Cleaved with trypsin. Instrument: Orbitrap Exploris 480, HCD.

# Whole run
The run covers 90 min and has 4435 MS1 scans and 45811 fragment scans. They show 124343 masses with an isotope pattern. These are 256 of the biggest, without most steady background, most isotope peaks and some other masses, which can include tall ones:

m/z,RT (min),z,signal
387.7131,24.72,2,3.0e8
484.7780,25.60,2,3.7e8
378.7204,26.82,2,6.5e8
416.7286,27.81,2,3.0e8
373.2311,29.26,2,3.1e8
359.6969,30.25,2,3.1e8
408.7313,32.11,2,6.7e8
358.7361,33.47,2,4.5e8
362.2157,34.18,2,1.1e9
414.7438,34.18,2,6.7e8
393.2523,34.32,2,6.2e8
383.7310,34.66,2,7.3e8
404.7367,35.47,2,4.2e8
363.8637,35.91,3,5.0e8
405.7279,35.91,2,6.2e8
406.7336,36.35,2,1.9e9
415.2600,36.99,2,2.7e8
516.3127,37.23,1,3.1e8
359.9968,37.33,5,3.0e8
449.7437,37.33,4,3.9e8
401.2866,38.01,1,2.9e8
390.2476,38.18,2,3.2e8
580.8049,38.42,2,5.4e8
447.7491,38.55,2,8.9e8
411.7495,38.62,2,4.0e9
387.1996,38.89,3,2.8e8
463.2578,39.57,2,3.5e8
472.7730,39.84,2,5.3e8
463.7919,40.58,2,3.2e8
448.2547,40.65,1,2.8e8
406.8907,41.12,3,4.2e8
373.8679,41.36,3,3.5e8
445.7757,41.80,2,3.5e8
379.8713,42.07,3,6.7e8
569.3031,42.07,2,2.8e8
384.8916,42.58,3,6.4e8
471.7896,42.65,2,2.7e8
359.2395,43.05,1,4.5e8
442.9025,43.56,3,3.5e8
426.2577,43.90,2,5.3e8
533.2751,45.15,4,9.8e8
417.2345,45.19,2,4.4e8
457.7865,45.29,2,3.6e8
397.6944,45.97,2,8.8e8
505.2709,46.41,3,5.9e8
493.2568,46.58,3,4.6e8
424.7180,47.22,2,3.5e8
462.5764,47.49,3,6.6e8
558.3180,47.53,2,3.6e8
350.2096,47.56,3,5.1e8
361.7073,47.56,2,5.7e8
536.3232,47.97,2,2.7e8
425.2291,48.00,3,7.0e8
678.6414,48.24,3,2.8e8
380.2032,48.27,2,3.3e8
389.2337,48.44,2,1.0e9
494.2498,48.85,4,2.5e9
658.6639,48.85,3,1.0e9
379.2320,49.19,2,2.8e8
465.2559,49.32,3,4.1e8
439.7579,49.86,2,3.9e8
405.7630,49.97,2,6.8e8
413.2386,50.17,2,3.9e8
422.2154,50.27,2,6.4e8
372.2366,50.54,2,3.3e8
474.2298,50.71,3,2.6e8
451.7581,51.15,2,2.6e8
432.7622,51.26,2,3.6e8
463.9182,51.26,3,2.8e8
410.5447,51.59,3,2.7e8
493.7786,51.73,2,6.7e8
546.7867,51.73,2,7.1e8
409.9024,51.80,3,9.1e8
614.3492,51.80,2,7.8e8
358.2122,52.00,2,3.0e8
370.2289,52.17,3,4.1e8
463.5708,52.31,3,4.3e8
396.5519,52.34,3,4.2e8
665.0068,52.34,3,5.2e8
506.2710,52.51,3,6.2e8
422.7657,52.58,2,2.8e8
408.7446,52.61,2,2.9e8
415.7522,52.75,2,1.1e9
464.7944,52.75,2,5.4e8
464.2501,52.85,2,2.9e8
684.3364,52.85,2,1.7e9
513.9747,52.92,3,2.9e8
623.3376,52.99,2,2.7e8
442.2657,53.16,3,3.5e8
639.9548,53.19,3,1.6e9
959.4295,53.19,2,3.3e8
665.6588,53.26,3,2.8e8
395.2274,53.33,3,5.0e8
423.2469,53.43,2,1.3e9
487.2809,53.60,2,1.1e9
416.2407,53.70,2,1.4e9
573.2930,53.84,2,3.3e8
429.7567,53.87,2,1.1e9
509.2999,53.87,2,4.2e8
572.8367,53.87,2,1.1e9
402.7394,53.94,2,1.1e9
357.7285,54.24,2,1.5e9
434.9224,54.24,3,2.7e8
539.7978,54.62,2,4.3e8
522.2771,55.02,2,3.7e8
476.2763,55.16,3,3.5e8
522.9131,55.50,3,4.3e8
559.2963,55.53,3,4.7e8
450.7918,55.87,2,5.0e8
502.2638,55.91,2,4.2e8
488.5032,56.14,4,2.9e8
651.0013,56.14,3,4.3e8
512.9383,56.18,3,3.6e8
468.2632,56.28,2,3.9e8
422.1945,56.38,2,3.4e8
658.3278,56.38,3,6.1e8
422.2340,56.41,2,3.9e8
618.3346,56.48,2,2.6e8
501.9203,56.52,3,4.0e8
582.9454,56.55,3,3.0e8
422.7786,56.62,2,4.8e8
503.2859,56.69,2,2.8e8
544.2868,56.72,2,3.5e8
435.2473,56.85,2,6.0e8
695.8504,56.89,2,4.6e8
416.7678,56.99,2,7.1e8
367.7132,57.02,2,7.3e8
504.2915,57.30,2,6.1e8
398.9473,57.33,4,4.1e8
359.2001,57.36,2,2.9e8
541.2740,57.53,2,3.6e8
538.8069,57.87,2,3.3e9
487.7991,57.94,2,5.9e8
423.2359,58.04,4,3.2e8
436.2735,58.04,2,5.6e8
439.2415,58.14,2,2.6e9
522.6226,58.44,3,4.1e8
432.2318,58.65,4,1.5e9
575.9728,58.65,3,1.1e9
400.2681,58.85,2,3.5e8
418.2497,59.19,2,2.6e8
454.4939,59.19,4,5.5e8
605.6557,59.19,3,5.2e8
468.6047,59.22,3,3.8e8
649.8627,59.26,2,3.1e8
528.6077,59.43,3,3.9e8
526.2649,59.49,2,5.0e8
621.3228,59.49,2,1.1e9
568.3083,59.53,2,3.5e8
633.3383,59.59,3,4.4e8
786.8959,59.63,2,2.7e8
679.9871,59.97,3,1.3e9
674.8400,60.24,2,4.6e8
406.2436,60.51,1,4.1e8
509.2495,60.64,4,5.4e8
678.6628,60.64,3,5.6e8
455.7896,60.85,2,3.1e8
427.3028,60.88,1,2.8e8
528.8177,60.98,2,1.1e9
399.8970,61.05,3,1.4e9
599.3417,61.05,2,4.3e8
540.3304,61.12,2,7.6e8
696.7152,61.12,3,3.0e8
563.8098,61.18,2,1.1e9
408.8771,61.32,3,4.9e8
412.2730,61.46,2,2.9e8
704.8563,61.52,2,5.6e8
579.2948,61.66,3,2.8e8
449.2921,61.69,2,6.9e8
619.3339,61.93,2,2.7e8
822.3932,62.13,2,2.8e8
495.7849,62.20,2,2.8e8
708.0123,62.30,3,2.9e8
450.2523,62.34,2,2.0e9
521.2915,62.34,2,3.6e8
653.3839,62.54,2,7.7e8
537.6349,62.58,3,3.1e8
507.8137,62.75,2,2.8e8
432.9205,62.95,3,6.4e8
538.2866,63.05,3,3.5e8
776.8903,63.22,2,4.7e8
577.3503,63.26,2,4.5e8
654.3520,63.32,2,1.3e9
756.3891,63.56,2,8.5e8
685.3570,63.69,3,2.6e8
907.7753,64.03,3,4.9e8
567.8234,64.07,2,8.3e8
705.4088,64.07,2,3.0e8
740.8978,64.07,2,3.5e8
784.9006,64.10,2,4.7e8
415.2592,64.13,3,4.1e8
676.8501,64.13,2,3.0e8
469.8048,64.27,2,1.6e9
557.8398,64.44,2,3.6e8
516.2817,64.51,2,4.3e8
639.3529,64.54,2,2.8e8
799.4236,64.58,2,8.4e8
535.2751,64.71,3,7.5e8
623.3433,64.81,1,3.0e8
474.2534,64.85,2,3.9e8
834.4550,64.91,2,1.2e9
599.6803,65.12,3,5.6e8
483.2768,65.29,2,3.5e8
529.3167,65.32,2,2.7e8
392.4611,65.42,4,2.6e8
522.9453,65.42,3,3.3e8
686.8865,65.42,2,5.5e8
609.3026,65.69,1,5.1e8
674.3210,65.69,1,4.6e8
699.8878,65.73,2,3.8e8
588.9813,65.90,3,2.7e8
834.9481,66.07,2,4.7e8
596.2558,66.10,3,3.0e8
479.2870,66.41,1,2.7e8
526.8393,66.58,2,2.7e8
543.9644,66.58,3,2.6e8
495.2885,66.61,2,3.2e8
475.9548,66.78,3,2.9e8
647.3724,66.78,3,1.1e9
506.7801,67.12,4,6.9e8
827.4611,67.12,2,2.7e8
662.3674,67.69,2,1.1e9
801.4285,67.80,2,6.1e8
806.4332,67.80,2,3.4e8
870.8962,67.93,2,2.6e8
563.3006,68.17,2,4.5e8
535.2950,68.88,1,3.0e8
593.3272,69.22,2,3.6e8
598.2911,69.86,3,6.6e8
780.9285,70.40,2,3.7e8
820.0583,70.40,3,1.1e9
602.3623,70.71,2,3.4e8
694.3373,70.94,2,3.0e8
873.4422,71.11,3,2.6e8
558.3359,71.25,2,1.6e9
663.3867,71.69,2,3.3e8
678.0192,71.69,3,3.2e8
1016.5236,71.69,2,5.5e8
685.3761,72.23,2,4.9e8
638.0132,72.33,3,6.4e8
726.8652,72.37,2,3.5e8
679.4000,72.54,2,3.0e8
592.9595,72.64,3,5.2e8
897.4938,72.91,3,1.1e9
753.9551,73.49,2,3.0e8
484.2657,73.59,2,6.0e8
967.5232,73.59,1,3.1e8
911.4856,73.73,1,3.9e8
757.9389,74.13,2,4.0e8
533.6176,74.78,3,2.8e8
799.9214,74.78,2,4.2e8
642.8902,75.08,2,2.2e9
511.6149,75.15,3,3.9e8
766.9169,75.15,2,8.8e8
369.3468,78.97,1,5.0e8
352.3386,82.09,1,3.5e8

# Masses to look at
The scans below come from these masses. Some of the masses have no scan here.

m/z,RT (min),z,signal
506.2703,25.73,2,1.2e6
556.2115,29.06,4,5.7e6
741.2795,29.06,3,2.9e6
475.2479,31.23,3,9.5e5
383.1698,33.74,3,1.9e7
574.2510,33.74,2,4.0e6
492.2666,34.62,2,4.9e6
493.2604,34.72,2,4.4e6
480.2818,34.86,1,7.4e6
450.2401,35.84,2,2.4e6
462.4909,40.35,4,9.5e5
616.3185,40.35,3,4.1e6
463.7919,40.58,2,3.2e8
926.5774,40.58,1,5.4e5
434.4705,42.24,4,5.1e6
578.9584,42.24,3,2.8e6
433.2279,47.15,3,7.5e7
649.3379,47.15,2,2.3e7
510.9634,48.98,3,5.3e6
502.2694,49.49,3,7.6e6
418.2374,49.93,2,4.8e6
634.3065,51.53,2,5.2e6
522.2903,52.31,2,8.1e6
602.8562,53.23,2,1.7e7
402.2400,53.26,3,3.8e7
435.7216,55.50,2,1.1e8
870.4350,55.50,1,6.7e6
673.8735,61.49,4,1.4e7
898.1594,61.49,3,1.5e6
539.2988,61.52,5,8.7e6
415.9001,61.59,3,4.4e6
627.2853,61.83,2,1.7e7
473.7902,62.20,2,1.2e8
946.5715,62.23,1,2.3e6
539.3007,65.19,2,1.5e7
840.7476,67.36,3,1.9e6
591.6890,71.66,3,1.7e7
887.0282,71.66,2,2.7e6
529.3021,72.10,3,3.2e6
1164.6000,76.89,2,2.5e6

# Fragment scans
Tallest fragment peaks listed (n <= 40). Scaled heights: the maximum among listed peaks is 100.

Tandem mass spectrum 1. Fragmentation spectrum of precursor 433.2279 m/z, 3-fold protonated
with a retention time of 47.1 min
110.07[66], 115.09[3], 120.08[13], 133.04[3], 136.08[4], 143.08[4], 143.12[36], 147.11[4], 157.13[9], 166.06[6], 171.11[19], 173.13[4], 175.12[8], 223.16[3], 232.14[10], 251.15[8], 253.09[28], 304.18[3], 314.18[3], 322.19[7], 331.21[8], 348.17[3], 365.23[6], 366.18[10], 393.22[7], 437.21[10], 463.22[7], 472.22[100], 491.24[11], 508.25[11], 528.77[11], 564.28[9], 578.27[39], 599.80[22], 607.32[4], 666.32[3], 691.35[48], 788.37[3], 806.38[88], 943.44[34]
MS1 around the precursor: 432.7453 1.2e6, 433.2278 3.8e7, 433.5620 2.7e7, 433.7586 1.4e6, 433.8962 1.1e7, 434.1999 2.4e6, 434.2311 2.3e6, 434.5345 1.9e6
Peaks accounted for: y_1 +R (175.12); y_2 +G (232.14); y_3 +V (331.21); y_4 +C(+57.02) (491.24); y_5 +S (578.27); y_6 +I (691.35); y_7 +D (806.38); y_8 +H (943.44); y_8^2 (472.22); y_9^2 +I (528.77); y_10^2 +A (564.28); y_11^2 +A (599.80); b_2 +VA (171.11); b_6 (607.32); y_3-17 (314.18); y_7-18 (788.37); y_8-18^2 (463.22); a_2 (143.12); AA-28 internal (115.09); AA internal (143.08); IH-28 internal (223.16); IH internal (251.15); HD internal (253.09); AIH internal (322.19); IHD internal (366.18); AAIH internal (393.22); AIHD internal (437.21); Imm-H (110.07); Imm-C(cam) (133.04)
Match: VAAIHDISC(+57.02)VGR
Assignment confidence: 0.99
Could also be: none

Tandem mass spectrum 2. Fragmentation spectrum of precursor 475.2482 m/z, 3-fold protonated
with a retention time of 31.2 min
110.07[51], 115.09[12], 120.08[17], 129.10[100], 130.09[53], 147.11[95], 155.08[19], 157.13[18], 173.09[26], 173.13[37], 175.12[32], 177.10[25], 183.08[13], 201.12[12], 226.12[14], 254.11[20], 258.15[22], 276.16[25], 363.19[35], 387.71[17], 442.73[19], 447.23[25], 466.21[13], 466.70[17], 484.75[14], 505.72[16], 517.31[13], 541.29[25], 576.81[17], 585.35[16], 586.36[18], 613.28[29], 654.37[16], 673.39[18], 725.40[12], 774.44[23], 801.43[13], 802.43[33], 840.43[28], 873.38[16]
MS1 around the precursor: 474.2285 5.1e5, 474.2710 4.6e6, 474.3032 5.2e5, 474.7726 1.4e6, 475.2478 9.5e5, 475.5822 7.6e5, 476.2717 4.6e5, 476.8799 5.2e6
Peaks accounted for: y_1 +K (147.11); y_5 (517.31); y_6 +H (654.37); y_7 +A (725.40); y_8 +D (840.43); y_9^2 +Q (484.75); y_10^2 +L (541.29); y_11^2 +A (576.81); y_1-18 (129.10); y_1-17 (130.09); b_2-18 (183.08); b_3-18 (254.11); a_2 (173.09); Imm-H (110.07)
Match: EAAALQDAHNAGKK
Assignment confidence: 0.99
Could also be: none

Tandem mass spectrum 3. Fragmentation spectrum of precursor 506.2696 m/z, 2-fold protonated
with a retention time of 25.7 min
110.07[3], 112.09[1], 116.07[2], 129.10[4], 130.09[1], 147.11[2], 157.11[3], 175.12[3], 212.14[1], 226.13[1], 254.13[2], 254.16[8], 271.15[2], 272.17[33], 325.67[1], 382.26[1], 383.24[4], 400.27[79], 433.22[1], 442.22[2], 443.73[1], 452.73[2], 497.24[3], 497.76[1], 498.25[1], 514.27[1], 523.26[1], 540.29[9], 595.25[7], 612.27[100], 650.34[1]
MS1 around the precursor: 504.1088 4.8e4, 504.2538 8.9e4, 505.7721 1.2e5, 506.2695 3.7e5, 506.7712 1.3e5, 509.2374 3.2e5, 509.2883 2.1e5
Peaks accounted for: y_1 +K (147.11); y_3 +PR (400.27); b_2 +RN (271.15); b_4 +PE (497.24); b_5 +D (612.27); b_7^2 +PR (433.22); y_1-18 (129.10); y_1-17 (130.09); y_3-18 (382.26); y_3-17 (383.24); b_2-17 (254.13); b_5-17 (595.25); precursor-17^2 (497.76); PR internal (254.16); Imm-R-17 (112.09); precursor-17^2 isotope (498.25)
Match: RNPEDPRK
Assignment confidence: 0.75
Could also be: none

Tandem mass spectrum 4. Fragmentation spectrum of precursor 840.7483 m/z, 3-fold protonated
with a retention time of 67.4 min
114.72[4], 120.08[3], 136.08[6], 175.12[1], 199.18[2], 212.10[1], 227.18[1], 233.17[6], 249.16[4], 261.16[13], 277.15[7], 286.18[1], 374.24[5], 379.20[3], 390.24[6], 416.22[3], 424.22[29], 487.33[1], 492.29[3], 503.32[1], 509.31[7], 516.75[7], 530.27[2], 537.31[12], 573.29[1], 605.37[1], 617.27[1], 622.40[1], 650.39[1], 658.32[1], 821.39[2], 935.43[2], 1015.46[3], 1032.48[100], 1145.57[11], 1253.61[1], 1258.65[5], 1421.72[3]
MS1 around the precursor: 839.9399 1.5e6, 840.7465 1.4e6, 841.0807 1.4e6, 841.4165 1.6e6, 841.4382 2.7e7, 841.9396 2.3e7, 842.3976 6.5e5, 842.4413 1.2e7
Peaks accounted for: y_1 +R (175.12); y_10 (1253.61); b_3 +TAI (286.18); Imm-Y (136.08)
Match: TAIIMDSTGYLTNDIIEEHDIR
Assignment confidence: 0.60
Could also be: none
Apparently also in the isolation window: FLYLIPNYQNPSGR (2+), giving b_2 (261.16); y_4 (416.22); b_3 (424.22); y_5 (530.27); b_4 (537.31); b_5 (650.39); y_6 (658.32); y_7 (821.39); y_8 (935.43); y_9 (1032.48); y_10 (1145.57); y_11 (1258.65); y_12 (1421.72)

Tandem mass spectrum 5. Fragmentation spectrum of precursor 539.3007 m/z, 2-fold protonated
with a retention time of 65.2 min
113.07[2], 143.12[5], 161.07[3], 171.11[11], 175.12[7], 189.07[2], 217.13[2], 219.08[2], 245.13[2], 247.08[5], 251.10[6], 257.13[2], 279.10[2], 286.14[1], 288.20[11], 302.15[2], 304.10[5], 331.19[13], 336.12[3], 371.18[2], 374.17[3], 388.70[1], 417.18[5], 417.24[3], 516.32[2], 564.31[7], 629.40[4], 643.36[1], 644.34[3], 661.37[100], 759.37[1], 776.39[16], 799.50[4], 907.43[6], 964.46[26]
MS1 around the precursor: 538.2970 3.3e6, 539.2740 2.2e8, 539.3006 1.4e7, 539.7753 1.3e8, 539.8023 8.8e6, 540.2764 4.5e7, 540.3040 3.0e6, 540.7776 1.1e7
Peaks accounted for: y_1 +R (175.12); y_4 +EIV (516.32); y_5 +I (629.40); y_7 +GI (799.50); b_2 +DY (279.10); b_3 +G (336.12); a_2 (251.10)
Match: DYGIIEIVR
Assignment confidence: 0.90
Could also be: none
Apparently also in the isolation window: LGMDPFELR (2+), giving b_2 (171.11); y_2 (288.20); b_3 (302.15); b_4 (417.18); y_3 (417.24); y_4 (564.31); y_5 (661.37); y_6 (776.39); y_7 (907.43); y_8 (964.46)

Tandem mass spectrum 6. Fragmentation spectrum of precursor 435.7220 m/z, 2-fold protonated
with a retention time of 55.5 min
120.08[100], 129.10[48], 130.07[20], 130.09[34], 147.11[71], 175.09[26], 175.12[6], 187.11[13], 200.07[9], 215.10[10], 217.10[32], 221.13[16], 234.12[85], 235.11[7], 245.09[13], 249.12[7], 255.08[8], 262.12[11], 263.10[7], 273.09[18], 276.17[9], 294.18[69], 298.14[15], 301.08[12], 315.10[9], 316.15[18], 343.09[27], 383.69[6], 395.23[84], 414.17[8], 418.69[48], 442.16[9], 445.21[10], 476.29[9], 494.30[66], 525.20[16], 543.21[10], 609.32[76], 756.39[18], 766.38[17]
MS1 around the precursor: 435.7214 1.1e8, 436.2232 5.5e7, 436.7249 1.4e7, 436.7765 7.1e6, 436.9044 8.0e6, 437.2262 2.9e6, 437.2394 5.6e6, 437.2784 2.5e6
Peaks accounted for: y_1 +K (147.11); y_2 +F (294.18); y_3 +T (395.23); y_4 +V (494.30); y_5 +D (609.32); y_6 +F (756.39); b_2 +NF (262.12); y_1-18 (129.10); y_1-17 (130.09); y_2-18 (276.17); y_4-18 (476.29); b_2-17 (245.09); a_2 (234.12); DV-28 internal (187.11); DV internal (215.10); TF-28 internal (221.13); FD-28 internal (235.11); TF internal (249.12); FD internal (263.10); DVT-18 internal (298.14); DVT internal (316.15); Imm-F (120.08)
Match: NFDVTFK
Assignment confidence: 0.99
Could also be: none

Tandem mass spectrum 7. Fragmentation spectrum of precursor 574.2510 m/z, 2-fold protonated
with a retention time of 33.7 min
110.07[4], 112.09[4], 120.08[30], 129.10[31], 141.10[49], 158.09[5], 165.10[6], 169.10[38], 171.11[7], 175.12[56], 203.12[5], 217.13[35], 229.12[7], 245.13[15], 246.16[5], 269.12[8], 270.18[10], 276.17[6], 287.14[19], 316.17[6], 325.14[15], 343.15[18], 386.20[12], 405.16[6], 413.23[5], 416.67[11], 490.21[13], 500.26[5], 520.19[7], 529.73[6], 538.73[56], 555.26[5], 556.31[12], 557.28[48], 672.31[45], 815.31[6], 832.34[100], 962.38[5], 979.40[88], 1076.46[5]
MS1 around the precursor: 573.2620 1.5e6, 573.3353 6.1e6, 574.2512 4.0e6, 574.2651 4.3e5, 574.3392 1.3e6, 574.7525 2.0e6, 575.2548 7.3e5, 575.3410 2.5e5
Peaks accounted for: y_1 +R (175.12); y_2 +T (276.17); y_3 +H (413.23); y_4 +S (500.26); y_5 +G (557.28); y_6 +D (672.31); y_7 +C(+57.02) (832.34); y_7^2 (416.67); y_8 +F (979.40); y_8^2 (490.21); y_9 +P (1076.46); y_9^2 (538.73); b_2 +AP (169.10); b_3 +F (316.17); y_1-17 (158.09); y_7-17 (815.31); y_8-17 (962.38); y_9-18^2 (529.73); a_2 (141.10); PF-28 internal (217.13); PF internal (245.13); PFC(+57.02) internal (405.16); PFC(+57.02)D internal (520.19); Imm-H (110.07); Imm-R-17 (112.09); Imm-F (120.08)
Match: APFC(+57.02)DGSHTR
Assignment confidence: 0.99
Could also be: none

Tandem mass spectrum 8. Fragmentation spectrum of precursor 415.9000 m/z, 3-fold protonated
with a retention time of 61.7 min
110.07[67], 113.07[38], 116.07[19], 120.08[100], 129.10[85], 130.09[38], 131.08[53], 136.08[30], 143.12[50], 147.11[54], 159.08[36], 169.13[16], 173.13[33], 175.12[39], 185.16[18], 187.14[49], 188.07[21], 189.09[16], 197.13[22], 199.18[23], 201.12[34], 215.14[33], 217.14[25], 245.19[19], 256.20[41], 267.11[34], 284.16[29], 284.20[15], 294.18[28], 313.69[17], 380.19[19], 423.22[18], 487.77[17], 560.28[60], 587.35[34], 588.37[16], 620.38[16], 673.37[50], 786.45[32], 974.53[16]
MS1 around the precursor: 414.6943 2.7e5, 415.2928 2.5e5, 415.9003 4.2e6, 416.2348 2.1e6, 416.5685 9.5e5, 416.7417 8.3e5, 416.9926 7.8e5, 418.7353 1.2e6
Peaks accounted for: y_1 +K (147.11); y_2 +F (294.18); y_3 +E (423.22); y_4 +H (560.28); y_5 +I (673.37); y_6 +L (786.45); y_8 +ST (974.53); y_8^2 (487.77); b_2 +GT (159.08); y_1-18 (129.10); y_1-17 (130.09); a_2 (131.08); LS-28 internal (173.13); TL-28 internal (187.14); ST internal (189.09); TL-18 internal (197.13); LS internal (201.12); TL internal (215.14); HE internal (267.11); IHE internal (380.19); Imm-H (110.07); Imm-F (120.08)
Match: GTLSTLIHEFK
Assignment confidence: 0.99
Could also be: none

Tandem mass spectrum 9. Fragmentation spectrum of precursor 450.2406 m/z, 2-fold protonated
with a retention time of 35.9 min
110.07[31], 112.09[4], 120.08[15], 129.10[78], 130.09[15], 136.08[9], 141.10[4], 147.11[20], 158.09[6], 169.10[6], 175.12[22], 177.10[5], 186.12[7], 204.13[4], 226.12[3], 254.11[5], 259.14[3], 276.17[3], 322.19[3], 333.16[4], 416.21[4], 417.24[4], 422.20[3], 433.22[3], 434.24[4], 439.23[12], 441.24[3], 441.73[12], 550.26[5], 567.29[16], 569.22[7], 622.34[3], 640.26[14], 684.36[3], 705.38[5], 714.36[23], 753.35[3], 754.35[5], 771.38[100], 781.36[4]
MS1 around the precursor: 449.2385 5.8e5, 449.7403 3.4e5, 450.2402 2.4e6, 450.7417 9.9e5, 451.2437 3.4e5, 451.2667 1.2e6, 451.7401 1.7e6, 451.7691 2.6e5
Peaks accounted for: y_1 +R (175.12); y_2 +T (276.17); y_3 +Y (439.23); y_4 +Q (567.29); y_5 +F (714.36); y_6 +G (771.38); b_2 +KG (186.12); y_1-17 (158.09); y_2-17 (259.14); y_3-17 (422.20); y_4-17 (550.26); y_6-17 (754.35); b_2-17 (169.10); precursor-18^2 (441.24); precursor-17^2 (441.73); GFQ internal (333.16); Imm-R-17 (112.09); Imm-F (120.08); Imm-Y (136.08)
Match: KGFQYTR
Assignment confidence: 0.99
Could also be: none

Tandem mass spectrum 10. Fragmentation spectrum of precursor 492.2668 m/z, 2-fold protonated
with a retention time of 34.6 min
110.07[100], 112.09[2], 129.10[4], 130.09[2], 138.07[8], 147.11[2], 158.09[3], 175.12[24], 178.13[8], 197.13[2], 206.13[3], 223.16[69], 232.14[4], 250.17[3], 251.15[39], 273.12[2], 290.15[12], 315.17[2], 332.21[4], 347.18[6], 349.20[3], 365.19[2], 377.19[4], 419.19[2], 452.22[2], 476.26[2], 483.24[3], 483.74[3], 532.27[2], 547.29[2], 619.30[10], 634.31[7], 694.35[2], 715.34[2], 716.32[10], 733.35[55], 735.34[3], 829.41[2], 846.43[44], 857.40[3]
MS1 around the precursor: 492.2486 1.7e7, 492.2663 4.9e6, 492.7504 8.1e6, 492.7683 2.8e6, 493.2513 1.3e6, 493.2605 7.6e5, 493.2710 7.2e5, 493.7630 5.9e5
Peaks accounted for: y_1 +R (175.12); y_2 +G (232.14); y_5 +SVE (547.29); y_6 +S (634.31); b_2 +HI (251.15); y_1-17 (158.09); b_3-18 (332.21); a_2 (223.16); Imm-H (110.07); Imm-R-17 (112.09)
Match: HIVSSVEGR
Assignment confidence: 0.98
Could also be: none

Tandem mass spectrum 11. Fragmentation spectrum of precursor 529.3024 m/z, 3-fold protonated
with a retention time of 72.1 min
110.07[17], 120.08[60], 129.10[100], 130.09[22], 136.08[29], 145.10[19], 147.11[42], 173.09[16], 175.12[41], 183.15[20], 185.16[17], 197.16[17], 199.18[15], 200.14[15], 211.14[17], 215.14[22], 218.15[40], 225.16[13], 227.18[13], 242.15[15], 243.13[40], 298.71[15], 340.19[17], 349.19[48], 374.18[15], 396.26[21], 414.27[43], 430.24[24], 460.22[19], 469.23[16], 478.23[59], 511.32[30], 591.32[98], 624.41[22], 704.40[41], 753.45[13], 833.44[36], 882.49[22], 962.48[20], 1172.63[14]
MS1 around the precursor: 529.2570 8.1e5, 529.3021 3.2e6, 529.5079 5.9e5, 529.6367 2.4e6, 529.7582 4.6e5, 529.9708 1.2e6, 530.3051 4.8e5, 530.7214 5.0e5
Peaks accounted for: y_1 +K (147.11); y_2 +A (218.15); y_3 +M (349.19); y_4 +E (478.23); y_5 +L (591.32); y_6 +I (704.40); y_7 +E (833.44); y_8 +E (962.48); y_10 +PL (1172.63); b_2 +AT (173.09); b_4 +KL (414.27); b_5 +P (511.32); b_6 +L (624.41); b_7 +E (753.45); b_8 +E (882.49); y_1-18 (129.10); y_1-17 (130.09); y_2-18 (200.14); y_4-18 (460.22); b_4-18 (396.26); a_2 (145.10); LP-28 internal (183.15); IL-28 internal (199.18); LP internal (211.14); LE-28 internal (215.14); IL internal (227.18); LE internal (243.13); PLE internal (340.19); LEM internal (374.18); PLEE internal (469.23)
Match: ATKLPLEEILEMAK
Assignment confidence: 0.99
Could also be: none

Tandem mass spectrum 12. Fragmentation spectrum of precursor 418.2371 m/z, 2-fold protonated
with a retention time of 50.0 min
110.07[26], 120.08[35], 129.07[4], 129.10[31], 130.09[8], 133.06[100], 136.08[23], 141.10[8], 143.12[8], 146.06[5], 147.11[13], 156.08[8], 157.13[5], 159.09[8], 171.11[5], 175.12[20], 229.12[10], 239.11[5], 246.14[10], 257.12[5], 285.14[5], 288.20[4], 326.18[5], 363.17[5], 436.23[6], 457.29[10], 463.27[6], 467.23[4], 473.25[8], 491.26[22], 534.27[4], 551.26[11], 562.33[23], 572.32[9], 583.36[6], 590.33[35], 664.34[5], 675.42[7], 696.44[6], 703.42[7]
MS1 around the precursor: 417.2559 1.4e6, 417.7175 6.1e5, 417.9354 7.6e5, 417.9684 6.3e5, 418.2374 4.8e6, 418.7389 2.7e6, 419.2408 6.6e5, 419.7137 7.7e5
Peaks accounted for: y_1 +N (133.06); y_2 +L (246.14); b_5 (491.26); b_6 +V (590.33); b_7 +L (703.42); y_2-17 (229.12); b_4-18 (326.18); b_5-18 (473.25); b_6-18 (572.32); a_5 (463.27); a_6 (562.33); a_7 (675.42); GGTF internal (363.17); Imm-F (120.08)
Match: KGGTFVLN
Assignment confidence: 0.65
Could also be: none

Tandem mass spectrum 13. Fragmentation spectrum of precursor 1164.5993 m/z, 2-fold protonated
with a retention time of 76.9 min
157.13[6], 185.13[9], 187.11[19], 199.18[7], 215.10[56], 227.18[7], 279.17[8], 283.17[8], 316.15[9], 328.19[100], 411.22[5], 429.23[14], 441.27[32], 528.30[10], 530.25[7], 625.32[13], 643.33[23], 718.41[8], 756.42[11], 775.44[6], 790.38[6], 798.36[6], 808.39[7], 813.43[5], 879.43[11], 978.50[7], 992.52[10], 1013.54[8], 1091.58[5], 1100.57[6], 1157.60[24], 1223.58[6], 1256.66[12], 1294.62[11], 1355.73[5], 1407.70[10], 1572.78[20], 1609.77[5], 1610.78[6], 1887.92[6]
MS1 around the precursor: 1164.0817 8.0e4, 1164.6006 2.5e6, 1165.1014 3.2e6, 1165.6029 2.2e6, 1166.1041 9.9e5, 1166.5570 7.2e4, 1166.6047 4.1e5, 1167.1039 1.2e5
Peaks accounted for: y_2 +LF (279.17); y_7 (718.41); y_8 +G (775.44); y_10 +HT (1013.54); y_11 +S (1100.57); y_12 +G (1157.60); y_13 +V (1256.66); y_14 +V (1355.73); y_16 +GC(+57.02) (1572.78); y_19 +SDI (1887.92); b_2 +DV (215.10); b_3 +I (328.19); b_4 +I (441.27); b_5 +S (528.30); b_6 +D (643.33); b_7 +I (756.42); b_8 +G (813.43); b_16 (1610.78); b_6-18 (625.32); a_2 (187.11); IA-28 internal (157.13); IA internal (185.13); II-28 internal (199.18); II internal (227.18); ISD internal (316.15); IISD internal (429.23)
Match: DVIISDIGC(+57.02)VVGSHTGPGTIALF
Assignment confidence: 0.99
Could also be: none

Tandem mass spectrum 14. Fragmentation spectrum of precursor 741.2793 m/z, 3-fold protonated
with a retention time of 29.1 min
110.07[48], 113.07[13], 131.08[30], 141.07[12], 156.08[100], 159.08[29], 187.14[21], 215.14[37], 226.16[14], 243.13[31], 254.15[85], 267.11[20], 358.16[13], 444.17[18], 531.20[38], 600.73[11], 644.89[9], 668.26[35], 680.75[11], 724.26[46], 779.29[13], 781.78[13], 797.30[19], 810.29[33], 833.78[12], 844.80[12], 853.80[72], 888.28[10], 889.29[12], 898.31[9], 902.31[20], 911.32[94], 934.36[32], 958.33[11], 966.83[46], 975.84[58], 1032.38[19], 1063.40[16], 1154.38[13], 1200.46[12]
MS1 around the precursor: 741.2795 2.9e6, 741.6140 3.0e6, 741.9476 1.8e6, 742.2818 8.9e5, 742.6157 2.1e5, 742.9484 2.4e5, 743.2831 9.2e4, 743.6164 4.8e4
Peaks accounted for: y_1 +H (156.08); y_3 +C(+57.02)Q (444.17); y_4 +S (531.20); y_5 +H (668.26); y_6 +E (797.30); y_7 +H (934.36); y_8 +E (1063.40); y_9 +H (1200.46); y_9^2 (600.73); y_10^2 +C(+57.02) (680.75); y_11^2 +S (724.26); y_12^2 +D (781.78); y_13^2 +G (810.29); y_14^2 +S (853.80); y_15^2 +D (911.32); y_16^2 +E (975.84); y_17^2 +L (1032.38); b_2 +GT (159.08); y_2-17 (267.11); y_6-18 (779.29); y_14-18^2 (844.80); y_15-18^2 (902.31); y_16-18^2 (966.83); b_2-18 (141.07); b_3-18 (254.15); a_2 (131.08); TL-28 internal (187.14); TL internal (215.14); LE internal (243.13); LED internal (358.16); Imm-H (110.07)
Match: GTLEDSGDSC(+57.02)HEHEHSC(+57.02)QH
Assignment confidence: 0.99
Could also be: none

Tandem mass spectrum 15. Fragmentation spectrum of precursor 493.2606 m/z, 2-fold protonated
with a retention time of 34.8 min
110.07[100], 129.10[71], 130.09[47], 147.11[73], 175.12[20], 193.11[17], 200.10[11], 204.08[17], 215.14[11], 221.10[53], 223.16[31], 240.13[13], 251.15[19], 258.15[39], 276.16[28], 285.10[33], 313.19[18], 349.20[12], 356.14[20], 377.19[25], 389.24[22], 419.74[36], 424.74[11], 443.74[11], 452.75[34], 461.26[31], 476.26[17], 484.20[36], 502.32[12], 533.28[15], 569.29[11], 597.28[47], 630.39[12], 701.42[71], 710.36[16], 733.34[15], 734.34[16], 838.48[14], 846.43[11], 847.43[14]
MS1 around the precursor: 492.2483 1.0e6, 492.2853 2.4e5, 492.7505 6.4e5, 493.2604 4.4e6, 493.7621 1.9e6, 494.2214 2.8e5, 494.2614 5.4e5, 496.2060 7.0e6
Peaks accounted for: y_1 +K (147.11); y_2 +E (276.16); y_3 +L (389.24); y_4 +I (502.32); y_5 +Q (630.39); y_6 +A (701.42); y_7 +H (838.48); y_7^2 (419.74); b_2 +M(+15.99)H (285.10); b_3 +A (356.14); b_4 +Q (484.20); b_5 +I (597.28); b_6 +L (710.36); y_1-18 (129.10); y_1-17 (130.09); y_2-18 (258.15); b_2-64 (221.10); b_5-64 (533.28); a_5 (569.29); precursor-64^2 (461.26); AQ internal (200.10); AQI internal (313.19); Imm-H (110.07)
Match: M(+15.99)HAQILEK
Assignment confidence: 0.99
Could also be: none

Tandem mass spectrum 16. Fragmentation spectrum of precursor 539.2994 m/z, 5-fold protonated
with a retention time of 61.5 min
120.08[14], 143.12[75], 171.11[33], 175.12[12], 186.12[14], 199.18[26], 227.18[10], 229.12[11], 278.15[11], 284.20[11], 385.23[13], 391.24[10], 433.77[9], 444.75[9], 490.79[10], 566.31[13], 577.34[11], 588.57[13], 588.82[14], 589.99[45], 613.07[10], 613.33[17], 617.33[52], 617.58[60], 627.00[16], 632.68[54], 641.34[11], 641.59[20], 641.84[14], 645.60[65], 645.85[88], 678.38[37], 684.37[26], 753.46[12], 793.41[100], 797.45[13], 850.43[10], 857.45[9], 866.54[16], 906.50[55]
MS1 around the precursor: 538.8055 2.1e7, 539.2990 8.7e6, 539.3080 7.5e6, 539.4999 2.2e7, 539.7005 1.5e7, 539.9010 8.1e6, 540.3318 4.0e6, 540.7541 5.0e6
Peaks accounted for: y_1 +R (175.12); y_7^2 (433.77); y_8^2 +N (490.79); y_14^3 (566.31); y_15^3 +A (589.99); y_16^3 +Q (632.68); b_2 +LL (227.18); b_5 +DRD (613.33); b_6 +A (684.37); b_7 +L (797.45); b_11-17^2 (641.84); a_2 (199.18); Imm-F (120.08)
Match: LLDRDALQAFRDNALNPERPVLR
Assignment confidence: 0.90
Could also be: none

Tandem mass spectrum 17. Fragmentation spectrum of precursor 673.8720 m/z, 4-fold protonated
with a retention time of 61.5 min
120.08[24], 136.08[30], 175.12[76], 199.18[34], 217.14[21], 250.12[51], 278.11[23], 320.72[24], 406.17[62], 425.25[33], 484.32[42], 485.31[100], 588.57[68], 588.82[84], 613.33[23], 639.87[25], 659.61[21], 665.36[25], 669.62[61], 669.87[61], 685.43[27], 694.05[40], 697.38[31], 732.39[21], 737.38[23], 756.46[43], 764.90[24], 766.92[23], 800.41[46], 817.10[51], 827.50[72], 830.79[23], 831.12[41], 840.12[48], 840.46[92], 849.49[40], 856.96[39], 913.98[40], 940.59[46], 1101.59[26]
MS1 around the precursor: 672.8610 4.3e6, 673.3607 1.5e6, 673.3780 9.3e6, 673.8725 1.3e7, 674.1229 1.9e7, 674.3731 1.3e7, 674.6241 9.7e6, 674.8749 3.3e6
Peaks accounted for: y_1 +R (175.12); y_4 +PVL (484.32); y_5^2 +R (320.72); y_11^2 (639.87); y_12^2 +D (697.38); y_18^3 (694.05); y_19^3 +D (732.39); y_20^4 +R (588.57); b_5 (613.33); b_13^2 (764.90); b_14^2 +A (800.41); b_15^2 +L (856.96); b_16^2 +N (913.98); b_22^3 (840.12); y_7-17 (849.49); y_7-17^2 (425.25); y_13-17^2 (766.92); y_14-17^2 (840.46); a_2 (199.18); precursor-17^4 (669.62); Imm-F (120.08); y_20^4 isotope (588.82); precursor-17^4 isotope (669.87)
Match: LLDRDALQAFRDNALNPERPVLR
Assignment confidence: 0.99
Could also be: none

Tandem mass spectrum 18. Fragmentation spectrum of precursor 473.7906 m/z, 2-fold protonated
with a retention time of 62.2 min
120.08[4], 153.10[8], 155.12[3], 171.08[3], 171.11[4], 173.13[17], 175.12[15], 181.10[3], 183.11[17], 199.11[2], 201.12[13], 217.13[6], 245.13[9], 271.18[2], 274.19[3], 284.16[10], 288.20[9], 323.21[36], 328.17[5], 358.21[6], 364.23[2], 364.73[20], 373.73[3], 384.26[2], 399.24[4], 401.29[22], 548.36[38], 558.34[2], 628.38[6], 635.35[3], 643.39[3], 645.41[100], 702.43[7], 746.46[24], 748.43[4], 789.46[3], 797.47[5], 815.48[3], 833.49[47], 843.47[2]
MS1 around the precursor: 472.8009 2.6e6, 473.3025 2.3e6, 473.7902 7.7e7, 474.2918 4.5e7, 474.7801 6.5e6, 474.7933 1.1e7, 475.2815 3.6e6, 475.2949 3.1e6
Peaks accounted for: y_1 +R (175.12); y_2 +L (288.20); y_3 +I (401.29); y_4 +F (548.36); y_5 +P (645.41); y_5^2 (323.21); y_6 +T (746.46); y_6^2 (373.73); y_7 +S (833.49); b_2 +IS (201.12); y_2-17 (271.18); y_3-17 (384.26); y_5-17 (628.38); y_6-18^2 (364.73); y_7-18 (815.48); b_2-18 (183.11); b_3-18 (284.16); a_2 (173.13); TP-28 internal (171.11); TP-18 internal (181.10); TP internal (199.11); PF-28 internal (217.13); PF internal (245.13); PFI internal (358.21); Imm-F (120.08)
Match: ISTPFILR
Assignment confidence: 0.99
Could also be: none

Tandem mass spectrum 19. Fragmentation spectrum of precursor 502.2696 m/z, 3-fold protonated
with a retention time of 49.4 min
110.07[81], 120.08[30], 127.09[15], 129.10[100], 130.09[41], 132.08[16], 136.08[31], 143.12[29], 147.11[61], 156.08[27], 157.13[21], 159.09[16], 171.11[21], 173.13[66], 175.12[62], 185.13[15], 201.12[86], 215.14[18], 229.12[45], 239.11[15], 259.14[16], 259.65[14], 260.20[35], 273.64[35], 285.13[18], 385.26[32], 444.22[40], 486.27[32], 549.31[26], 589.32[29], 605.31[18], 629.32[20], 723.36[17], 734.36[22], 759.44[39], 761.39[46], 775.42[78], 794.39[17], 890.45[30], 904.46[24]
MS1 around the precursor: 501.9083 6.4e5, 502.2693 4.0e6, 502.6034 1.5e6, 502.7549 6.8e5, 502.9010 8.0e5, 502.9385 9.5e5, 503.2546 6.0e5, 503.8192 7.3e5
Peaks accounted for: y_1 +K (147.11); y_2 +L (260.20); y_5 +TMG (549.31); y_7 +PI (759.44); b_2 +TH (239.11); b_5^2 +GIH (273.64); y_1-18 (129.10); y_1-17 (130.09); Imm-H (110.07)
Match: THGIHAEPITMGLK
Assignment confidence: 0.90
Could also be: none

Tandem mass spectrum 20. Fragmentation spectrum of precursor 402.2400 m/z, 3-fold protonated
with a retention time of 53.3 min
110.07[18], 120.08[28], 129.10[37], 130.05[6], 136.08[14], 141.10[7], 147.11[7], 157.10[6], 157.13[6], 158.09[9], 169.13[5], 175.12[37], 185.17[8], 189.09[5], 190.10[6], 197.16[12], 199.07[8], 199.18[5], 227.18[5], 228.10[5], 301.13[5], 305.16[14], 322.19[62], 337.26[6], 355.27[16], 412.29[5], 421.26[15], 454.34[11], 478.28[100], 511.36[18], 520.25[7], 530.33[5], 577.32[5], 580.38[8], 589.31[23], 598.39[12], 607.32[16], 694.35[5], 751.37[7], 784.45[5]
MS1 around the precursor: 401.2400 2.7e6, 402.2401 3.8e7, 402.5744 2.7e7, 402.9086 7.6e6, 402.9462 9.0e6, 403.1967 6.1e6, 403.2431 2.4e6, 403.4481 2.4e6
Peaks accounted for: y_1 +R (175.12); y_2 +F (322.19); y_3 +V (421.26); y_4 +G (478.28); y_5 +E (607.32); y_6 +S (694.35); y_7 +G (751.37); b_3 +KLI (355.27); b_4 +V (454.34); b_5 +G (511.36); b_6 +S (598.39); b_8 +EG (784.45); y_1-17 (158.09); y_2-17 (305.16); y_5-18 (589.31); b_3-18 (337.26); b_3-18^2 (169.13); b_6-18 (580.38); VG-28 internal (129.10); VG internal (157.10); LI-28 internal (199.18); LI internal (227.18); Imm-F (120.08)
Match: KLIVGSEGVFR
Assignment confidence: 0.99
Could also be: none

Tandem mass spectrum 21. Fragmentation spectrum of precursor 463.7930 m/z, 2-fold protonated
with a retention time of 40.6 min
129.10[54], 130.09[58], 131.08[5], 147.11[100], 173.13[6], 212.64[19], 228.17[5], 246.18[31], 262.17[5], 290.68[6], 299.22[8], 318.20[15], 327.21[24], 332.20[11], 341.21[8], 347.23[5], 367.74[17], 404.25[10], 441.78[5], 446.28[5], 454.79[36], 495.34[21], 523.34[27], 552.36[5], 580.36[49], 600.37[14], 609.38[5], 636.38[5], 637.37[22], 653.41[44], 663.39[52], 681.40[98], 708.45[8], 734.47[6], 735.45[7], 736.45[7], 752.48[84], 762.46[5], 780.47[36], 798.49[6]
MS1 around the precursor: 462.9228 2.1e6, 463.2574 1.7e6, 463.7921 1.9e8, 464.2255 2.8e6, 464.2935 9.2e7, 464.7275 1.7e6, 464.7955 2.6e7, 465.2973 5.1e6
Peaks accounted for: y_1 +K (147.11); y_2 +V (246.18); y_3 +T (347.23); y_4 +G (404.25); y_6 +PV (600.37); b_3 +RGI (327.21); b_4^2 +P (212.64); b_5 +V (523.34); b_5^2 (262.17); b_6 +G (580.36); b_6^2 (290.68); b_7 +T (681.40); b_7^2 (341.21); b_8 +V (780.47); y_1-18 (129.10); y_1-17 (130.09); y_2-18 (228.17); b_7-18 (663.39); b_7-18^2 (332.20); b_8-18 (762.46); a_3 (299.22); a_5 (495.34); a_6 (552.36); a_7 (653.41); a_8 (752.48); precursor-18^2 (454.79)
Match: RGIPVGTVK
Assignment confidence: 0.99
Could also be: none

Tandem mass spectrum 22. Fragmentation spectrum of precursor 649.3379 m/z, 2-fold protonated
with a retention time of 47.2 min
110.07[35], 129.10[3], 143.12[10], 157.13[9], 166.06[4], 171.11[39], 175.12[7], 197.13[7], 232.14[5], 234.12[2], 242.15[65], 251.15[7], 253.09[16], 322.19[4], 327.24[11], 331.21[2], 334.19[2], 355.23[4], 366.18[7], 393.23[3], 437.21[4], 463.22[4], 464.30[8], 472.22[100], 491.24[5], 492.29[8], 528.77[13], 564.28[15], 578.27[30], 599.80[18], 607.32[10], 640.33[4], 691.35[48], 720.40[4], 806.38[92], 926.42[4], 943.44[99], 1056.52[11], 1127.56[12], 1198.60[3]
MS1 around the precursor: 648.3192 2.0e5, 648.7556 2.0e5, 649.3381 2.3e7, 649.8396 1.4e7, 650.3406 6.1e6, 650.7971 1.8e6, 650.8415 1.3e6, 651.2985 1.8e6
Same neutral mass as scan 1, at another charge and at about the same time. Shared peaks include that scan's y_5, y_6, y_7, y_8, y_8^2, y_9^2, y_10^2 and y_11^2.
Peaks accounted for: y_1 +R (175.12); y_2 +G (232.14); y_3 +V (331.21); y_4 +C(+57.02) (491.24); y_5 +S (578.27); y_6 +I (691.35); y_7 +D (806.38); y_8 +H (943.44); y_8^2 (472.22); y_9 +I (1056.52); y_9^2 (528.77); y_10 +A (1127.56); y_10^2 (564.28); y_11 +A (1198.60); y_11^2 (599.80); b_2 +VA (171.11); b_3 +A (242.15); b_4 +I (355.23); b_5 +H (492.29); b_6 +D (607.32); b_7 +I (720.40); y_8-17 (926.42); y_8-18^2 (463.22); a_2 (143.12); a_4 (327.24); a_5 (464.30); precursor-18^2 (640.33); IH internal (251.15); HD internal (253.09); AIH internal (322.19); IHD internal (366.18); AAIH internal (393.23); AIHD internal (437.21); Imm-H (110.07)
Match: VAAIHDISC(+57.02)VGR
Assignment confidence: 0.99
Could also be: none

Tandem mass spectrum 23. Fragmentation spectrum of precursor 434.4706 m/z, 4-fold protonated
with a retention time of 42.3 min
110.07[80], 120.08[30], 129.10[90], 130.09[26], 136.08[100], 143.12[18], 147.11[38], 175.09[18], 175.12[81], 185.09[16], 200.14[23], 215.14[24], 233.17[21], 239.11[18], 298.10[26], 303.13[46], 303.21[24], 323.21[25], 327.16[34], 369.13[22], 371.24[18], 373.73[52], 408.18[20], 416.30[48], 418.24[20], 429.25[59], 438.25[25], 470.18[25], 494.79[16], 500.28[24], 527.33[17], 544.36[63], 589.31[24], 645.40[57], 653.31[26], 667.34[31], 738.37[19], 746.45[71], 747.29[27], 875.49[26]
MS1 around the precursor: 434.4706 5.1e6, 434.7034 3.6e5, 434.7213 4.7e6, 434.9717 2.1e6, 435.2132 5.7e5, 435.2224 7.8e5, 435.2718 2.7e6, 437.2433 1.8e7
Peaks accounted for: y_1 +K (147.11); y_2 +R (303.21); y_3 +I (416.30); y_4 +Q (544.36); y_5 +T (645.40); y_5^2 (323.21); y_6 +T (746.45); y_6^2 (373.73); y_7 +E (875.49); y_7^2 (438.25); y_8^2 +L (494.79); b_3 +AC(+57.02)H (369.13); b_4 +T (470.18); b_6 +YN (747.29); y_1-18 (129.10); y_1-17 (130.09); y_3-17^2 (200.14); y_4-17 (527.33); y_7-18^2 (429.25); HT internal (239.11); C(+57.02)H internal (298.10); Imm-H (110.07); Imm-Y (136.08)
Match: AC(+57.02)HTYNLETTQIRK
Assignment confidence: 0.99
Could also be: none

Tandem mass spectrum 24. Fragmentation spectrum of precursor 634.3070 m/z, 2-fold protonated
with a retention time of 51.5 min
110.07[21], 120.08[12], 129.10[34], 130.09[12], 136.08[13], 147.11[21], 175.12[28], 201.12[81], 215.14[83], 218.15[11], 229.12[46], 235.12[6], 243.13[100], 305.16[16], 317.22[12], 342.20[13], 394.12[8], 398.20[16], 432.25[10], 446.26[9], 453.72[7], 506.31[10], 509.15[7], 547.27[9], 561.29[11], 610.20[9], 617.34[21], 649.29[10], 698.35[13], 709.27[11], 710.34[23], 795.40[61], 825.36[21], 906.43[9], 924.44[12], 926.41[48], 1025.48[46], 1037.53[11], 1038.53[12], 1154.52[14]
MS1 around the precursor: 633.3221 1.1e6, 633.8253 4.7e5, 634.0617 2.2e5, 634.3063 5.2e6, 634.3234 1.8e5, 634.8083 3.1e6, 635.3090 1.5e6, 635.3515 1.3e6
Peaks accounted for: y_1 +K (147.11); y_2 +A (218.15); y_3 +V (317.22); y_4 +D (432.25); y_5 +D (547.27); y_6 +Y (710.34); y_7 +D (825.36); y_8 +T (926.41); y_9 +V (1025.48); y_10 +E (1154.52); b_2 +IE (243.13); b_3 +V (342.20); y_1-18 (129.10); y_1-17 (130.09); y_2-17 (201.12); a_2 (215.14); EV internal (229.12); DYD internal (394.12); DYDD internal (509.15); Imm-Y (136.08)
Match: IEVTDYDDVAK
Assignment confidence: 0.99
Could also be: none

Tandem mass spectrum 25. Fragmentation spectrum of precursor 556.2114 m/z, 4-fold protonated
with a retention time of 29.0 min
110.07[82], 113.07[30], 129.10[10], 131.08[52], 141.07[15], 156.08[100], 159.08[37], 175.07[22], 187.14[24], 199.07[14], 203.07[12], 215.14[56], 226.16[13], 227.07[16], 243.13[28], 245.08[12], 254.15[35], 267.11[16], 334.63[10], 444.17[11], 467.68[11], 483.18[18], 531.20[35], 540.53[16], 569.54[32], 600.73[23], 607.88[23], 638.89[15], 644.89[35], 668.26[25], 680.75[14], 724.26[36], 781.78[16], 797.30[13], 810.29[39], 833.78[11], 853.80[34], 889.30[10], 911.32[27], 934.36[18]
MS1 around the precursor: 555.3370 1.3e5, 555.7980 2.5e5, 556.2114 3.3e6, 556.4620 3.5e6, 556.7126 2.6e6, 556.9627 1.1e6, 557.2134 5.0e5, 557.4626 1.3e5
The same neutral mass as scan 14, in a different charge state and at about the same time. Recurring here: scan 14's y_7, y_9^2, y_10^2, y_11^2, y_12^2, y_13^2, y_14^2 and y_15^2.
Peaks accounted for: y_1 +H (156.08); y_3 +C(+57.02)Q (444.17); y_4 +S (531.20); y_5 +H (668.26); y_5^2 (334.63); y_6 +E (797.30); y_7 +H (934.36); y_7^2 (467.68); y_9^2 +HE (600.73); y_10^2 +C(+57.02) (680.75); y_11^2 +S (724.26); y_11^3 (483.18); y_12^2 +D (781.78); y_13^2 +G (810.29); y_13^3 (540.53); y_14^2 +S (853.80); y_14^3 (569.54); y_15^2 +D (911.32); y_15^3 (607.88); b_2 +GT (159.08); y_2-17 (267.11); b_2-18 (141.07); b_3-18 (254.15); a_2 (131.08); DS-28 internal (175.07); TL-28 internal (187.14); DS internal (203.07); TL internal (215.14); ED-18 internal (227.07); LE internal (243.13); ED internal (245.08); Imm-H (110.07)
Match: GTLEDSGDSC(+57.02)HEHEHSC(+57.02)QH
Assignment confidence: 0.99
Could also be: none

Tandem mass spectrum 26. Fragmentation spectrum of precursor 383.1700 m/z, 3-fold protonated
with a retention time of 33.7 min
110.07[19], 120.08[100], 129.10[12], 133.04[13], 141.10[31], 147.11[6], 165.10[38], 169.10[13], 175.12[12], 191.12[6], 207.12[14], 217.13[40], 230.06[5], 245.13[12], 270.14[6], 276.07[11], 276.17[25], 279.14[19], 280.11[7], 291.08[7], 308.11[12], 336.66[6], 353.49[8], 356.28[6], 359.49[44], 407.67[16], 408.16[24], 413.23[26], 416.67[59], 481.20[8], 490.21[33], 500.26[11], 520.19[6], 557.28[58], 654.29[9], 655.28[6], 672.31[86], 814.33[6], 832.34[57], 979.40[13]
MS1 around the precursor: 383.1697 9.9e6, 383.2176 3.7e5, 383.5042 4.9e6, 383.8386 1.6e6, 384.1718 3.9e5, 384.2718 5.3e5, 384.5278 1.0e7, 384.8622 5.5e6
The same neutral mass as scan 7, at another charge and at about the same time. Shared peaks include that scan's y_3, y_4, y_5, y_6, y_7, y_7^2, y_8 and y_8^2.
Peaks accounted for: y_1 +R (175.12); y_2 +T (276.17); y_3 +H (413.23); y_3^2 (207.12); y_4 +S (500.26); y_5 +G (557.28); y_5^2 (279.14); y_6 +D (672.31); y_6^2 (336.66); y_7 +C(+57.02) (832.34); y_7^2 (416.67); y_8 +F (979.40); y_8^2 (490.21); y_9^3 +P (359.49); b_2 +AP (169.10); y_5-18^2 (270.14); y_6-18 (654.29); y_6-17 (655.28); y_7-18 (814.33); y_7-18^2 (407.67); y_7-17^2 (408.16); y_8-18^2 (481.20); a_2 (141.10); PF-28 internal (217.13); PF internal (245.13); C(+57.02)D internal (276.07); FC(+57.02)-28 internal (280.11); FC(+57.02) internal (308.11); PFC(+57.02)D internal (520.19); Imm-H (110.07); Imm-F (120.08); Imm-C(cam) (133.04)
Match: APFC(+57.02)DGSHTR
Assignment confidence: 0.99
Could also be: none

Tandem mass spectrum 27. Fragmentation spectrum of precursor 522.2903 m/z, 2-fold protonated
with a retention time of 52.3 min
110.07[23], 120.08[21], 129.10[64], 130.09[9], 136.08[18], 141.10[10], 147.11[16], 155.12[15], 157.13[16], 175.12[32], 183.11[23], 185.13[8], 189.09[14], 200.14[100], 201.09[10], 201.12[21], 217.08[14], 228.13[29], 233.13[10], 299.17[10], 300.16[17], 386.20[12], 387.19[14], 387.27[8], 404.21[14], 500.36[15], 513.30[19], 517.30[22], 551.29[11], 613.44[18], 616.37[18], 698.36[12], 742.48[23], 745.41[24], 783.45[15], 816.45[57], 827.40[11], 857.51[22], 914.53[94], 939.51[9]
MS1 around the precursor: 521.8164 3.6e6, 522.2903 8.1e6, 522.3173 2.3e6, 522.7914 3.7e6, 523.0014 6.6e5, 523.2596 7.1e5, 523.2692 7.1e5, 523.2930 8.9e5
Peaks accounted for: y_1 +K (147.11); y_3 +QE (404.21); y_4 +I (517.30); y_5 +V (616.37); y_6 +E (745.41); y_7 +A (816.45); b_2 +NL (228.13); b_3 +A (299.17); y_1-18 (129.10); y_1-17 (130.09); y_3-18 (386.20); y_3-17 (387.19); a_2 (200.14); AEV internal (300.16)
Match: NLAEVIQEK
Assignment confidence: 0.99
Could also be: none

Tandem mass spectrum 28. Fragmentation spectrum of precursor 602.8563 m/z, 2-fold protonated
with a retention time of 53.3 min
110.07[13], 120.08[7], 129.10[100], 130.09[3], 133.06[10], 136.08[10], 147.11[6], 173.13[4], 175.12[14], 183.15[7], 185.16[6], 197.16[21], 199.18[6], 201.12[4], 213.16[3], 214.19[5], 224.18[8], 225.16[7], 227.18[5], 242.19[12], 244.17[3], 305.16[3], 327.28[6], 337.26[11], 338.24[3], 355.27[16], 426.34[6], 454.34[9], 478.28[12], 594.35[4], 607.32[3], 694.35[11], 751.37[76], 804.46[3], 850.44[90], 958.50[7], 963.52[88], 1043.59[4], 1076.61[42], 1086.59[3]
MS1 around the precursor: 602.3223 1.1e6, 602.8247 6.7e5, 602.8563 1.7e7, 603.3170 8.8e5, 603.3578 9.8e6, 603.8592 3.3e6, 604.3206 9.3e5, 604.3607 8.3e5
Same neutral mass as scan 20, in a different charge state and at about the same time. The peaks in common include that scan's b_3, b_4, y_1, y_4, y_5, y_6 and y_7.
Peaks accounted for: y_1 +R (175.12); y_4 +GVF (478.28); y_5 +E (607.32); y_6 +S (694.35); y_7 +G (751.37); y_8 +V (850.44); y_9 +I (963.52); y_10 +L (1076.61); b_2 +KL (242.19); b_3 +I (355.27); b_4 +V (454.34); y_2-17 (305.16); b_2-18 (224.18); b_2-17 (225.16); b_3-18 (337.26); b_3-17 (338.24); a_2 (214.19); a_3 (327.28); a_4 (426.34); precursor-17^2 (594.35); IV-28 internal (185.16); LI-28 internal (199.18); IV internal (213.16); LI internal (227.18); Imm-F (120.08)
Match: KLIVGSEGVFR
Assignment confidence: 0.99
Could also be: none

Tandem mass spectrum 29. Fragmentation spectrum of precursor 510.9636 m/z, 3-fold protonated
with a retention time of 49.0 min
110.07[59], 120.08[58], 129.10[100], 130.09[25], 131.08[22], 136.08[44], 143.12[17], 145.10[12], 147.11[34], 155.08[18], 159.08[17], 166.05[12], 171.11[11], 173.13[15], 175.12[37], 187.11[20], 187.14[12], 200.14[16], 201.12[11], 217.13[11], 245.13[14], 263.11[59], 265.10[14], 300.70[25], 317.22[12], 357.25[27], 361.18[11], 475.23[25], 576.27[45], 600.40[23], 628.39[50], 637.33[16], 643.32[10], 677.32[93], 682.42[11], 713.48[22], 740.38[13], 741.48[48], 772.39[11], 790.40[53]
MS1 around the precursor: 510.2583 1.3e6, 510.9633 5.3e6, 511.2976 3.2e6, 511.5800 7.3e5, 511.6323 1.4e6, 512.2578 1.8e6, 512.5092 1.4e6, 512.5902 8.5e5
Peaks accounted for: y_1 +R (175.12); y_3 +GE (361.18); y_4 +N (475.23); y_5 +T (576.27); y_6 +T (677.32); y_7 +L (790.40); b_5 (628.39); b_6 +I (741.48); y_7-18 (772.39); a_5 (600.40); a_6 (713.48); Imm-F (120.08)
Match: KRPFVILTTNGER
Assignment confidence: 0.99
Could also be: none

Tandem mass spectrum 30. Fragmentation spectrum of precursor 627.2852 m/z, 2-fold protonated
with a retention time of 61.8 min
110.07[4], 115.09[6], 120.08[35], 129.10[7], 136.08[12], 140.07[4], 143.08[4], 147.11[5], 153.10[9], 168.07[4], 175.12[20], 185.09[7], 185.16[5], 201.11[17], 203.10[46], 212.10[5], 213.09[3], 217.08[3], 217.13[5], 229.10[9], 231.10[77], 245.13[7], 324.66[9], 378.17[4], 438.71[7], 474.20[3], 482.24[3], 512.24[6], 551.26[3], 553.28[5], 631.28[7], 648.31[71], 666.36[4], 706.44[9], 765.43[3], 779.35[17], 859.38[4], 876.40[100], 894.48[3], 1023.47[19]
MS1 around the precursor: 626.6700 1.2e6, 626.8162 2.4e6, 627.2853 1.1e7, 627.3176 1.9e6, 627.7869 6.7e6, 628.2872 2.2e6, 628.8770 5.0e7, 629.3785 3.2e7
Peaks accounted for: y_1 +R (175.12); y_4 +NFD (551.26); y_5 +P (648.31); y_5^2 (324.66); y_6 +M (779.35); y_7 +P (876.40); y_7^2 (438.71); y_8 +F (1023.47); y_8^2 (512.24); b_2 +TE (231.10); b_3 +F (378.17); y_5-17 (631.28); y_7-17 (859.38); b_2-18 (213.09); a_2 (203.10); PM-28 internal (201.11); PN internal (212.10); FP-28 internal (217.13); PM internal (229.10); FP internal (245.13); PNFD internal (474.20); Imm-F (120.08)
Match: TEFPMPNFDR
Assignment confidence: 0.99
Could also be: none
Apparently also in the isolation window: AASEEVIAGMFK (2+), giving b_2 (143.08); y_1 (147.11); y_4 (482.24); y_5 (553.28); y_6 (666.36); y_7 (765.43); y_8 (894.48)

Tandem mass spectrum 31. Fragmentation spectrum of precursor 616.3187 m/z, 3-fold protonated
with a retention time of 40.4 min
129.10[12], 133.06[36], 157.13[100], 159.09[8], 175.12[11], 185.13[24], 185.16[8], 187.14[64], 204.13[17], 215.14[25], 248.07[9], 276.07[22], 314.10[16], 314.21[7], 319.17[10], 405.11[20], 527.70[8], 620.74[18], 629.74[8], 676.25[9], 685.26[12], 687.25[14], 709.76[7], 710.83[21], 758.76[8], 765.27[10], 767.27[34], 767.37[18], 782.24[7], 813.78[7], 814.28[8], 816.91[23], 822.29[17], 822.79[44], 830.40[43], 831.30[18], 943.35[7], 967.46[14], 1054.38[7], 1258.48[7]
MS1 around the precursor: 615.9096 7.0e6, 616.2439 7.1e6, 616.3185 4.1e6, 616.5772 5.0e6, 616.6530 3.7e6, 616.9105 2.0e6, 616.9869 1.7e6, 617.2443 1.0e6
Peaks accounted for: y_1 +R (175.12); y_7 (830.40); y_8 +H (967.46); y_12^2 (710.83); y_13^2 +I (767.37); y_14^2 +V (816.91); b_2 +TI (215.14); b_3 +V (314.21); a_2 (187.14)
Match: TIVISTQHHPEATQER
Assignment confidence: 0.90
Could also be: none

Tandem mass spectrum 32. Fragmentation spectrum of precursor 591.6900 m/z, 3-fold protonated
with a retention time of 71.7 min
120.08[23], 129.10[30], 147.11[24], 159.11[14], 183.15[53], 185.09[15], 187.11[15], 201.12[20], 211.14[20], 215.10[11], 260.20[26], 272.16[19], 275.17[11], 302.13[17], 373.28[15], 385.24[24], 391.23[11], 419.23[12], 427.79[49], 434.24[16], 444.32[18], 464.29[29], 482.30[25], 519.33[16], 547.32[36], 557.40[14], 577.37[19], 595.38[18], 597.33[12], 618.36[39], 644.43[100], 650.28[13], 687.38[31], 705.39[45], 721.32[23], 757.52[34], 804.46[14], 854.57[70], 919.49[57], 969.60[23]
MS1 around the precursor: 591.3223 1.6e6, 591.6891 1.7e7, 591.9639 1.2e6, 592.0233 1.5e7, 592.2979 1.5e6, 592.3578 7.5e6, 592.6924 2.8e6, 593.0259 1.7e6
Peaks accounted for: y_1 +K (147.11); y_2 +L (260.20); y_3 +I (373.28); y_4 +A (444.32); y_5 +L (557.40); y_6 +S (644.43); y_7 +I (757.52); y_8 +P (854.57); y_8^2 (427.79); y_9 +D (969.60); b_4 (434.24); b_5 +I (547.32); b_6 +A (618.36); b_7 +S (705.39); b_8 +V (804.46); b_9 +D (919.49); y_1-18 (129.10); b_7-18 (687.38); a_5 (519.33); SV-28 internal (159.11); PI-28 internal (183.15); SV internal (187.11); IS internal (201.12); PI internal (211.14); VD internal (215.10); IAS internal (272.16); SVD internal (302.13); ISLA internal (385.24); ASFI internal (419.23); PISLA internal (482.30); PISLAI internal (595.38); Imm-F (120.08)
Match: KASFIASVDPISLAILK
Assignment confidence: 0.99
Could also be: none

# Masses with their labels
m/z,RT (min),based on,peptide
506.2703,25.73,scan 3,RNPEDPRK (uncertain)
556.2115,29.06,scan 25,GTLEDSGDSC(+57.02)HEHEHSC(+57.02)QH
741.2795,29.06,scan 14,GTLEDSGDSC(+57.02)HEHEHSC(+57.02)QH
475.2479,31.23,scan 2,EAAALQDAHNAGKK
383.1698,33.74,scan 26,APFC(+57.02)DGSHTR
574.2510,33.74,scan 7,APFC(+57.02)DGSHTR
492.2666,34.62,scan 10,HIVSSVEGR
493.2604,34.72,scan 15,M(+15.99)HAQILEK
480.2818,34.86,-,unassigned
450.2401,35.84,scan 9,KGFQYTR
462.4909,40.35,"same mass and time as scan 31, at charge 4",TIVISTQHHPEATQER
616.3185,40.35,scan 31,TIVISTQHHPEATQER
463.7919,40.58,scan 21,RGIPVGTVK
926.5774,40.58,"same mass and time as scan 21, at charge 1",RGIPVGTVK
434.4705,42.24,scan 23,AC(+57.02)HTYNLETTQIRK
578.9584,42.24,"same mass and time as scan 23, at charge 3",AC(+57.02)HTYNLETTQIRK
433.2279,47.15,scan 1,VAAIHDISC(+57.02)VGR
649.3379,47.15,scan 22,VAAIHDISC(+57.02)VGR
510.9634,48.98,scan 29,KRPFVILTTNGER
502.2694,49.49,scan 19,THGIHAEPITMGLK
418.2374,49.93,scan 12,KGGTFVLN (uncertain)
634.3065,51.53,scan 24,IEVTDYDDVAK
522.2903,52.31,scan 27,NLAEVIQEK
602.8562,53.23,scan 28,KLIVGSEGVFR
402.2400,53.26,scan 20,KLIVGSEGVFR
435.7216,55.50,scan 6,NFDVTFK
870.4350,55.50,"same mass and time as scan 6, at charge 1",NFDVTFK
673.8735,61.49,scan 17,LLDRDALQAFRDNALNPERPVLR
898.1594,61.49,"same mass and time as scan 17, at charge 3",LLDRDALQAFRDNALNPERPVLR
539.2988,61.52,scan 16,LLDRDALQAFRDNALNPERPVLR
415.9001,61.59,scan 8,GTLSTLIHEFK
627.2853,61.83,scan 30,TEFPMPNFDR
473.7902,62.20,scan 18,ISTPFILR
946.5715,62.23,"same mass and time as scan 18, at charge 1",ISTPFILR
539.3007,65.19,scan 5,DYGIIEIVR
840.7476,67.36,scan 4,TAIIMDSTGYLTNDIIEEHDIR (uncertain)
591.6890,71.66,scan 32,KASFIASVDPISLAILK
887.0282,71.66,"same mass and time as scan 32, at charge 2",KASFIASVDPISLAILK
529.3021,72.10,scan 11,ATKLPLEEILEMAK
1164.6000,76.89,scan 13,DVIISDIGC(+57.02)VVGSHTGPGTIALF